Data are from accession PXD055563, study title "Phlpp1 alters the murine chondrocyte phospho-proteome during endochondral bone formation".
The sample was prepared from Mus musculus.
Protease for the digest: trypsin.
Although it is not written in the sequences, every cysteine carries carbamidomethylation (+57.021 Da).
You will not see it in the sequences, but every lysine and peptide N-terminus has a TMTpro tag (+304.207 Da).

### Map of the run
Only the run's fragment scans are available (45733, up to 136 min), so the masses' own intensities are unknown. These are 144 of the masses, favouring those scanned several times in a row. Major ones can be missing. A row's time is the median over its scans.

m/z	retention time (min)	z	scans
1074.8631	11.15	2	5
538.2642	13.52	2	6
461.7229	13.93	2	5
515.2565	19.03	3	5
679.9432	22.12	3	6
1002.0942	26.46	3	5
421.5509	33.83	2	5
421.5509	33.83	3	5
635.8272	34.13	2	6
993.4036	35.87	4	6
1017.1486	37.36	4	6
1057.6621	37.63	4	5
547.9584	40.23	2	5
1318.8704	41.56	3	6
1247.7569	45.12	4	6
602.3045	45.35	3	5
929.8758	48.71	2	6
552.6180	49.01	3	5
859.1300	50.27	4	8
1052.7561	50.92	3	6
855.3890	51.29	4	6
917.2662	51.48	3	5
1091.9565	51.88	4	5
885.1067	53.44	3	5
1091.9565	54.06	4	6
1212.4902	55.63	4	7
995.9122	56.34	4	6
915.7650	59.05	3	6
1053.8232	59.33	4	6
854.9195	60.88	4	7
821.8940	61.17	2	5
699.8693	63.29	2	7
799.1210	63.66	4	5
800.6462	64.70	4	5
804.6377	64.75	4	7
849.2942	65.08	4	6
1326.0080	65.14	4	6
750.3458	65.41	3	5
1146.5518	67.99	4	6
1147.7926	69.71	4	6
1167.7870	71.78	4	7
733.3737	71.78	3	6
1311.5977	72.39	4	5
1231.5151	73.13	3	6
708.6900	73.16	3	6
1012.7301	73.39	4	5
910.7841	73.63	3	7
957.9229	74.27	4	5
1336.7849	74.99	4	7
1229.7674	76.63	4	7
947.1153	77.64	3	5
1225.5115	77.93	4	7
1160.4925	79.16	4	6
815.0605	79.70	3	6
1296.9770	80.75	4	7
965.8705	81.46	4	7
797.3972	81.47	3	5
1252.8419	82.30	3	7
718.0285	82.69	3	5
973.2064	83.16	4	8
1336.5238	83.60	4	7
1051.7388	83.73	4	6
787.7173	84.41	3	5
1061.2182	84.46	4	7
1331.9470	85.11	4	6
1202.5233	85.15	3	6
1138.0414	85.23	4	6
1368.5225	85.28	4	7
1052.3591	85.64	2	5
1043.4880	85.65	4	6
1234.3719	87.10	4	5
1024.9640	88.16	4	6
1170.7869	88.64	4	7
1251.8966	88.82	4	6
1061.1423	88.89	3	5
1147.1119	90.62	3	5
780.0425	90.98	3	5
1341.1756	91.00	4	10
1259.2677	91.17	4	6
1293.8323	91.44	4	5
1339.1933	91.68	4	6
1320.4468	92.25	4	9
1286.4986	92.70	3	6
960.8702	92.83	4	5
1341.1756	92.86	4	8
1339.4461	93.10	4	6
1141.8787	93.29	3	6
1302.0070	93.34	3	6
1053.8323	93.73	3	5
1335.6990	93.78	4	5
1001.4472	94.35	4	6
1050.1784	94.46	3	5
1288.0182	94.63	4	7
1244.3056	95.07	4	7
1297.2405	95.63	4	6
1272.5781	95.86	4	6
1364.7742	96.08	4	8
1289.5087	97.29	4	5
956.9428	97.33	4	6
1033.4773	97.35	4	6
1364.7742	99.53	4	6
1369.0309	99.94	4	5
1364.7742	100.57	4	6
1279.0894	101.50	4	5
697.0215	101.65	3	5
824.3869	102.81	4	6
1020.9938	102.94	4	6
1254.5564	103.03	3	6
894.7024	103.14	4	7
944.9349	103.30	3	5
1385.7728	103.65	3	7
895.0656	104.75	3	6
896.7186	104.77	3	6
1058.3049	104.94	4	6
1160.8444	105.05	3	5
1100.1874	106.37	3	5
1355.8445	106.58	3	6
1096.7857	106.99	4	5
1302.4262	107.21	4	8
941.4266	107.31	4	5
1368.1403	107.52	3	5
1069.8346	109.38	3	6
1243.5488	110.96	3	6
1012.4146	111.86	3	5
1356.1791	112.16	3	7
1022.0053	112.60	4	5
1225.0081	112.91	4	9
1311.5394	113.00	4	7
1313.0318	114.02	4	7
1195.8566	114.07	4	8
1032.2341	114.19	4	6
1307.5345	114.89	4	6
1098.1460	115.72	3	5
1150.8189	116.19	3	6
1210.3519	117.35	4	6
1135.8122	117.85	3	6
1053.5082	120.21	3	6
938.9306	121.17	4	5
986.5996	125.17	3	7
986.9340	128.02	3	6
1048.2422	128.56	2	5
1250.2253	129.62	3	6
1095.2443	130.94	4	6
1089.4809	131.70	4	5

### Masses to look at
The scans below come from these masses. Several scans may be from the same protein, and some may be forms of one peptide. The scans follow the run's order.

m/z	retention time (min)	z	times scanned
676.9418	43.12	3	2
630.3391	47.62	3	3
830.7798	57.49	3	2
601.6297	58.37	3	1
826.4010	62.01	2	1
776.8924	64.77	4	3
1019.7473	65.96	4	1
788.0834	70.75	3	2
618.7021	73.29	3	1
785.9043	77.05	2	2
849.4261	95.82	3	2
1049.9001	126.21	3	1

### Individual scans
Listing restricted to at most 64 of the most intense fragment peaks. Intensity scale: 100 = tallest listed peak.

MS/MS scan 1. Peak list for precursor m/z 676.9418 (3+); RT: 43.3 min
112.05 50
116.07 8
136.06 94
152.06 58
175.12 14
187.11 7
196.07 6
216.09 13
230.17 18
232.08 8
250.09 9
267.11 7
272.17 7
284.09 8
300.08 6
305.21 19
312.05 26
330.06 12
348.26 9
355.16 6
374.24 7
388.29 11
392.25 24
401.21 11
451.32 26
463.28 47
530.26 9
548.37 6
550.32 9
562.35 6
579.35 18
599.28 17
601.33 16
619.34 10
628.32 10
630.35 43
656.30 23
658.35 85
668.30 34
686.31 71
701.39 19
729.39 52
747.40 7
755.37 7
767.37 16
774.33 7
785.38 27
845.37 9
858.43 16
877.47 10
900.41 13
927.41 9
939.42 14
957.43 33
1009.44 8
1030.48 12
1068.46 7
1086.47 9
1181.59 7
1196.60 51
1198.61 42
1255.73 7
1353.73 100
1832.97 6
Call: SASS[Phospho]GAEGDVSS[Phospho]EREP, good, 85%; alternatively SASS[Phospho]GAEGDVS[Phospho]SEREP, speculative, 10%
Assigned peaks, assuming the first:
116.07 y1
305.21 whole tag
392.25 b1
401.21 y3
463.28 b2
530.26 y4
550.32 b3
599.28 y5-H3PO4
619.34 b4-H3PO4
686.31 y6-H3PO4
747.40 b6-H3PO4
774.33 b5
785.38 y7-H3PO4
845.37 b6
900.41 y8-H3PO4
957.43 y9-H3PO4
1086.47 y10-H3PO4

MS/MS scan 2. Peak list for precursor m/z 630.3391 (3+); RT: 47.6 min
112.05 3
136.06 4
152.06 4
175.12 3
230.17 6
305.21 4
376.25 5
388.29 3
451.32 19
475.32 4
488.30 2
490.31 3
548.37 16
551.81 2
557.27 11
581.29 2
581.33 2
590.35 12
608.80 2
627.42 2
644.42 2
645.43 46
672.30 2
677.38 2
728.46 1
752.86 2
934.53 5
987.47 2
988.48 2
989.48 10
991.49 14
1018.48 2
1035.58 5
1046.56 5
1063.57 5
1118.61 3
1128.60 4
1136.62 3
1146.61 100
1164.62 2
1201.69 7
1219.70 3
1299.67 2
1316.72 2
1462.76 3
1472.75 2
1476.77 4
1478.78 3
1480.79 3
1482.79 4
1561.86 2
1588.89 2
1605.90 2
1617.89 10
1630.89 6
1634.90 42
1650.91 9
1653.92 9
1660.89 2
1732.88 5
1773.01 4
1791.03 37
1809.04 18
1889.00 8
Call: AVN[Deamidated]ST[Phospho]RETPPK, tentative, 60%
Assigned peaks:
305.21 whole tag
376.25 b1
451.32 y1
475.32 b2
548.37 y2
590.35 b3
627.42 y3-H2O
645.43 y3
677.38 b4
728.46 y4-H2O
1146.61 b8-H3PO4
1201.69 y8-H3PO4
1299.67 y8
1316.72 y9-H3PO4
1889.00 precursor

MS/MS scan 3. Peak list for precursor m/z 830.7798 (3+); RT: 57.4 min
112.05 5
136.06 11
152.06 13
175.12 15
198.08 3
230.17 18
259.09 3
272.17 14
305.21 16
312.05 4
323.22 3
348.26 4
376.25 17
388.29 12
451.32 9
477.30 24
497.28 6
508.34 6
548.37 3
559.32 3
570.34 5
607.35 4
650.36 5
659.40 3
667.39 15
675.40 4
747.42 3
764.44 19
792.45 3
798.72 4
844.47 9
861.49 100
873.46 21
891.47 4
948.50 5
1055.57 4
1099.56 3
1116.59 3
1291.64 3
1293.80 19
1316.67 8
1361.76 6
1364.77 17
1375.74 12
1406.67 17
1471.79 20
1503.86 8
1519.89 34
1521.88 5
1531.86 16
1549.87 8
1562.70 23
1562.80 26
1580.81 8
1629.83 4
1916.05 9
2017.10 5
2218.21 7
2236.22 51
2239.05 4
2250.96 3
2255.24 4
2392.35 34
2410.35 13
Call: ATPTES[Phospho]PEKPPPPAVQR, firm, 99%
Assigned peaks:
175.12 y1
305.21 whole tag
348.26 a1
376.25 b1
477.30 b2
559.32 int. PPPPAV
570.34 y5
650.36 y6-NH3
659.40 int. PEK
667.39 y6
675.40 b4
747.42 y7-NH3
764.44 y7
844.47 y8-NH3
861.49 y8
873.46 b6-H3PO4
1099.56 b8-H3PO4
1293.80 y9
1519.89 y11
1531.86 b9-H3PO4
1629.83 b9
1916.05 y15-H3PO4
2017.10 y16-H3PO4

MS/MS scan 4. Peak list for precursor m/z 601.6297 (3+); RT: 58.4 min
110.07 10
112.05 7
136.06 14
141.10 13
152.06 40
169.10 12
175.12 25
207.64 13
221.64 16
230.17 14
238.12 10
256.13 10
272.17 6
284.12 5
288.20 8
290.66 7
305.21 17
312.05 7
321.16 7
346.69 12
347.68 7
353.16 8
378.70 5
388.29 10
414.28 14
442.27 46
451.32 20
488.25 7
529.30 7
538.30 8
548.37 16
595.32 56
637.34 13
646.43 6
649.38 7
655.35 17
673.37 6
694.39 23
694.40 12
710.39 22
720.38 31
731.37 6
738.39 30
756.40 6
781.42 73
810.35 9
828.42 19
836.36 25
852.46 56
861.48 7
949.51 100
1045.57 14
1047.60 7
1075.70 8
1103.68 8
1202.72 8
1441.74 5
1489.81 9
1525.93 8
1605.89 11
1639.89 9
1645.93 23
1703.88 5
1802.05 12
Call: HSSGT[Phospho]PASVGSLYR, fair, 70%; alternatively HSS[Phospho]GTPASVGSLYR, speculative, 30%
Assigned peaks, assuming the first:
110.07 imm. H
141.10 int. PA-CO
169.10 int. PA
175.12 y1
221.64 b1++
238.12 int. PAS-H2O
256.13 int. PAS
305.21 whole tag
321.16 y2-NH3
378.70 b5-H3PO4++
414.28 a1
442.27 b1
529.30 b2
538.30 y4
595.32 y5
655.35 b4-H2O
694.39 y6
756.40 b5-H3PO4
781.42 y7
836.36 b5-H2O
852.46 y8
949.51 y9

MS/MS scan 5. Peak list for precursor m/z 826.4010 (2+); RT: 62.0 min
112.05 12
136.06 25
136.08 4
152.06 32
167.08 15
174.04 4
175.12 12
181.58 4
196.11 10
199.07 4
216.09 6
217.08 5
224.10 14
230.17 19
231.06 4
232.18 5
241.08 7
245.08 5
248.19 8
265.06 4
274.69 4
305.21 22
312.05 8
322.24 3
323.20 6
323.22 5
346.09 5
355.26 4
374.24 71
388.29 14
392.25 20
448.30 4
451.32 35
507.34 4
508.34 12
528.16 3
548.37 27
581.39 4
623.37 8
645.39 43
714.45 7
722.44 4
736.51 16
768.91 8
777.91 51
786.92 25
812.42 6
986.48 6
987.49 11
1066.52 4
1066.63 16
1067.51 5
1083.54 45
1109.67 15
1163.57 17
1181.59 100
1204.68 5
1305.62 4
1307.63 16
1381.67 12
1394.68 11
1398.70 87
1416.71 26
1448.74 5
Call: S[Phospho]PPPGMGLNQNR, good, 90%
Assigned peaks:
175.12 y1
305.21 whole tag
986.48 y9
1066.52 y10-NH3
1083.54 y10
1163.57 y11-NH3

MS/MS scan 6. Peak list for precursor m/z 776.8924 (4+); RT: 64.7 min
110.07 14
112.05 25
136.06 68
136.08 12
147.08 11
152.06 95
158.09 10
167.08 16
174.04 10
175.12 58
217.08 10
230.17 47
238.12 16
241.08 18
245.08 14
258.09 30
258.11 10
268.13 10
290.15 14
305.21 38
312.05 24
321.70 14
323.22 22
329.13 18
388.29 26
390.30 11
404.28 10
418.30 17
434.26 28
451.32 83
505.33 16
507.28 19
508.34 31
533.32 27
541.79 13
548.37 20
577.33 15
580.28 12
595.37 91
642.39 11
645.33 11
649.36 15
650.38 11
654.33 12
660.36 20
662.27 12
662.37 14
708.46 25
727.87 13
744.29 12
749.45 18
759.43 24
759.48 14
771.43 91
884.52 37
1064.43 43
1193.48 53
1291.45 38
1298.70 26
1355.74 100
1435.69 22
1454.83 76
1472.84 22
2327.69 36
Call: not identified

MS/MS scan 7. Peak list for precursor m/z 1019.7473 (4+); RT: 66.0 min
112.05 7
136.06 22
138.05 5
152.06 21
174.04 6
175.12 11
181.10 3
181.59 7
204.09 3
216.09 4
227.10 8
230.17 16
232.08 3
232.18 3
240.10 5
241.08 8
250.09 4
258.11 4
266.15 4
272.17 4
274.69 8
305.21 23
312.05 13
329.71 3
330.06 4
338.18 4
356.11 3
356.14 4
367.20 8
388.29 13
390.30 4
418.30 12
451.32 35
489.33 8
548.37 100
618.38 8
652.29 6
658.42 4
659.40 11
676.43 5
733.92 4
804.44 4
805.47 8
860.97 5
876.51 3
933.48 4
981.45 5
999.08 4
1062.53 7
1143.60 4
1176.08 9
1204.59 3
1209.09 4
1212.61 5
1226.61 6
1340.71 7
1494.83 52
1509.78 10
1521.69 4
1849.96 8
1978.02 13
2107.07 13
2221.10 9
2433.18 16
Call: LAEGEEEKPEEQENET[Phospho]PPATSSEAEQPK, fair, 65%; alternatively LAEGEEEKPEEQENETPPATS[Phospho]SEAEQPK, speculative, 15%; alternatively LAEGEEEKPEEQENETPPATSS[Phospho]EAEQPK, speculative, 10%; alternatively LAEGEEEKPEEQENETPPAT[Phospho]SSEAEQPK, speculative, 5%
Assigned peaks, assuming the first:
227.10 int. PE
240.10 int. EQ-H2O
258.11 int. EQ
266.15 int. PPA
274.69 y2++
305.21 whole tag
356.14 int. PEE
367.20 int. PPAT
390.30 a1
418.30 b1
451.32 y1
489.33 b2
548.37 y2
618.38 b3
658.42 y3-H2O
659.40 y3-NH3
676.43 y3
804.44 b5
805.47 y4
860.97 b10++
876.51 y5
933.48 b6
1062.53 b7
1494.83 b8
1849.96 b11
1978.02 b12
2107.07 b13
2221.10 b14
2433.18 b16-H3PO4

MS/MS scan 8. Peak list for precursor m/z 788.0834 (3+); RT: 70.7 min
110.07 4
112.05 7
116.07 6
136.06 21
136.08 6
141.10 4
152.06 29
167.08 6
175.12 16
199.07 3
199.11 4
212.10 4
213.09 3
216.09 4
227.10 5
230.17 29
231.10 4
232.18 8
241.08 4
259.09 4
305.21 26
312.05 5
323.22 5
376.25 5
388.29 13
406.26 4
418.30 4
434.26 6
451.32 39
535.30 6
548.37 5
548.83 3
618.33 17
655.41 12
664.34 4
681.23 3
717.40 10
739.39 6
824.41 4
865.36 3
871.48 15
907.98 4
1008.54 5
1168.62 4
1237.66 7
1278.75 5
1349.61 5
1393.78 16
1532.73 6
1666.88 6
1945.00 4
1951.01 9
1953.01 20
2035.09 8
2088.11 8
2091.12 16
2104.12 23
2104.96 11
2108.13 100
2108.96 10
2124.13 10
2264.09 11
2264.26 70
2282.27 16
Call: TEEKIS[Phospho]DSEGFK, firm, 98%
Assigned peaks:
305.21 whole tag
406.26 b1
451.32 y1
535.30 b2
548.83 b4++
655.41 y3
664.34 b3
871.48 y5
1168.62 y8-H3PO4
1278.75 b6-H3PO4
1393.78 b7-H3PO4
1666.88 b10-H3PO4

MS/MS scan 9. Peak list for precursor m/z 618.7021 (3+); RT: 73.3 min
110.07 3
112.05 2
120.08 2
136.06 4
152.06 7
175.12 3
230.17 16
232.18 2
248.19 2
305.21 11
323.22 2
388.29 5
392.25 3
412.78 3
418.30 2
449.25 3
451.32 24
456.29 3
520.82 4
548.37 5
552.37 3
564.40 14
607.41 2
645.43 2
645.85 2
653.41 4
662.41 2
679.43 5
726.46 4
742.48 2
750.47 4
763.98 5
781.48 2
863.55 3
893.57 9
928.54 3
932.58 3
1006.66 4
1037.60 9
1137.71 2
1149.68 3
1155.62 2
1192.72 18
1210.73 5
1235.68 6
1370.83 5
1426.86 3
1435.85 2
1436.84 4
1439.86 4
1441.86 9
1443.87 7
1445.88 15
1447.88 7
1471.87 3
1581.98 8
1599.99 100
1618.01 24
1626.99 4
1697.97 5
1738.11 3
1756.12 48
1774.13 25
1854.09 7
Call: SKS[Phospho]LADIK, firm, 99%
Assigned peaks:
305.21 whole tag
392.25 b1
412.78 b2++
451.32 y1
564.40 y2
645.85 b6++
662.41 y3-NH3
679.43 y3
750.47 y4
863.55 y5
893.57 b3-H3PO4
932.58 y6-H3PO4
1006.66 b4-H3PO4
1192.72 b6-H3PO4
1854.09 precursor

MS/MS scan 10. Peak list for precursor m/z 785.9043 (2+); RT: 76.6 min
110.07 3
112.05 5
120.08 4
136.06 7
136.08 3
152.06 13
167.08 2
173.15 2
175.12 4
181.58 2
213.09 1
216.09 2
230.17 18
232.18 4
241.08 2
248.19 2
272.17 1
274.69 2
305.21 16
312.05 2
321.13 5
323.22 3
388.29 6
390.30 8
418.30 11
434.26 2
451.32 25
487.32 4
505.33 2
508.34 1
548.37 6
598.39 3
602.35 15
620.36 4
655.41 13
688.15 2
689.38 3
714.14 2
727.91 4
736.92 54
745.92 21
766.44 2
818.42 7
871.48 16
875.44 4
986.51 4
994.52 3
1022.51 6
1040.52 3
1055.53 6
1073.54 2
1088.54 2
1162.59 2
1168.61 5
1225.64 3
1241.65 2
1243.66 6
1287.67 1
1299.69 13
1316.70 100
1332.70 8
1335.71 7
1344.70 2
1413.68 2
Against scan 8, this peptide measures about 791.43 Da lighter. Recurring here: scan 8's y1, y3 and y5.
Call: IS[Phospho]DSEGFK, good, 95%
Assigned peaks:
120.08 imm. F
305.21 whole tag
390.30 a1
418.30 b1
451.32 y1
487.32 b2-H3PO4
598.39 y2
602.35 b3-H3PO4
655.41 y3
689.38 b4-H3PO4
736.92 precursor-H3PO4++
766.44 y4-H2O
818.42 b5-H3PO4
871.48 y5
875.44 b6-H3PO4
986.51 y6
1022.51 b7-H3PO4
1055.53 y7-H3PO4

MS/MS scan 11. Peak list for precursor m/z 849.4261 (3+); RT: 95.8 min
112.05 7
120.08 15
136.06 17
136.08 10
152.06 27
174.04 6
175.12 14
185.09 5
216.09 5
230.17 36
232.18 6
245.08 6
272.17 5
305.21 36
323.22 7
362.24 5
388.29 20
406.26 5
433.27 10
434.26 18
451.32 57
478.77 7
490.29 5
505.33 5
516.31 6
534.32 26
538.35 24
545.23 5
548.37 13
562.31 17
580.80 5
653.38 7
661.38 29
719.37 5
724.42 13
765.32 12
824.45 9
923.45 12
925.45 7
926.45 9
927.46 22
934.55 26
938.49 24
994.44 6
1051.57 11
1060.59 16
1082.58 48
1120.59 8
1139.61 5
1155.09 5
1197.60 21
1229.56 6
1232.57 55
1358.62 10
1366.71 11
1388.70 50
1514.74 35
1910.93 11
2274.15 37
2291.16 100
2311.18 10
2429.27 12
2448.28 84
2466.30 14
Call: GEGIS[Phospho]PLREEAAGAEDEK, speculative, 25%
Assigned peaks:
305.21 whole tag
362.24 b1
451.32 y1
661.38 b4
824.45 y4
925.45 b6
926.45 b15++

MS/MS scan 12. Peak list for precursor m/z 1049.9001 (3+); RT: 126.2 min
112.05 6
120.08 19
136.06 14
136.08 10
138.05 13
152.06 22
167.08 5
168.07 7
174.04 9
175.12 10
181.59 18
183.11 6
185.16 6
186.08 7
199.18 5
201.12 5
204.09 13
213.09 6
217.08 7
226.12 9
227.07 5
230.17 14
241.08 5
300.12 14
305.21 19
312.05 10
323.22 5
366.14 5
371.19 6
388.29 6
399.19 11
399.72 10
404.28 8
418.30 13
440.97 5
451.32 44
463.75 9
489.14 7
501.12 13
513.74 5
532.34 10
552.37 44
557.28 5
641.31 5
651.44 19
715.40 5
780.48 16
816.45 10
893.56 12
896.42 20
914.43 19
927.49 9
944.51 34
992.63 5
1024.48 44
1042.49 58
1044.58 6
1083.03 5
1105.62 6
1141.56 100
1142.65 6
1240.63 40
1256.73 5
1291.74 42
Call: LNS[Phospho]NTQVVLLSATMPSDVLEVTK, firm, 99%
Assigned peaks:
183.11 int. LS-H2O
201.12 int. LS
300.12 int. PSD
305.21 whole tag
399.19 int. PSDV
418.30 b1
451.32 y1
532.34 b2
552.37 y2
641.31 int. PSDVLE
651.44 y3
715.40 b4-H3PO4
780.48 y4
816.45 b5-H3PO4
893.56 y5
896.42 b5-H2O
914.43 b5
944.51 b6-H3PO4
992.63 y6
1024.48 b6-H2O
1042.49 b6
1141.56 b7
1142.65 b8-H3PO4
1240.63 b8
1291.74 y9

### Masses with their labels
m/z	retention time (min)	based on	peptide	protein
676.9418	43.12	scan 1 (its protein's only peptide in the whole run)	SASS[Phospho]GAEGDVSS[Phospho]EREP (site uncertain)	Dtd1 (rests on one peptide)
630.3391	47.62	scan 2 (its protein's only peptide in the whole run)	AVN[Deamidated]ST[Phospho]RETPPK (uncertain)	Hp1bp3, if the peptide is right (rests on one peptide)
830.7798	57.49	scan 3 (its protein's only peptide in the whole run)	ATPTES[Phospho]PEKPPPPAVQR	Uncharacterized protein C1orf198 homolog (Q8C3W1) (rests on one peptide)
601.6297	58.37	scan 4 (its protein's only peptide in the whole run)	HSSGT[Phospho]PASVGSLYR (site uncertain)	Cbx8 (rests on one peptide)
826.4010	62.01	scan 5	S[Phospho]PPPGMGLNQNR	Sfpq
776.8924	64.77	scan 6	unassigned	-
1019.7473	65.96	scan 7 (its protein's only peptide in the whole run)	LAEGEEEKPEEQENET[Phospho]PPATSSEAEQPK (site uncertain)	a variant or close relative of Hp1bp3 (rests on one peptide)
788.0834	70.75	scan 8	TEEKIS[Phospho]DSEGFK	Sfpq
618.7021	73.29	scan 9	SKS[Phospho]LADIK	Camsap2
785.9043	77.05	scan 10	IS[Phospho]DSEGFK	Sfpq
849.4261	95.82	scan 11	GEGIS[Phospho]PLREEAAGAEDEK (only a guess)	Camsap2, if the peptide is right
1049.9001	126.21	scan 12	LNS[Phospho]NTQVVLLSATMPSDVLEVTK	Eif4a1

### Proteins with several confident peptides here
- Scans 5, 8 and 10: 3 peptides of Splicing factor, proline- and glutamine-rich (Sfpq, Q8VIJ6). These scans cover residues 33-44 and 260-271 of its 699 residues.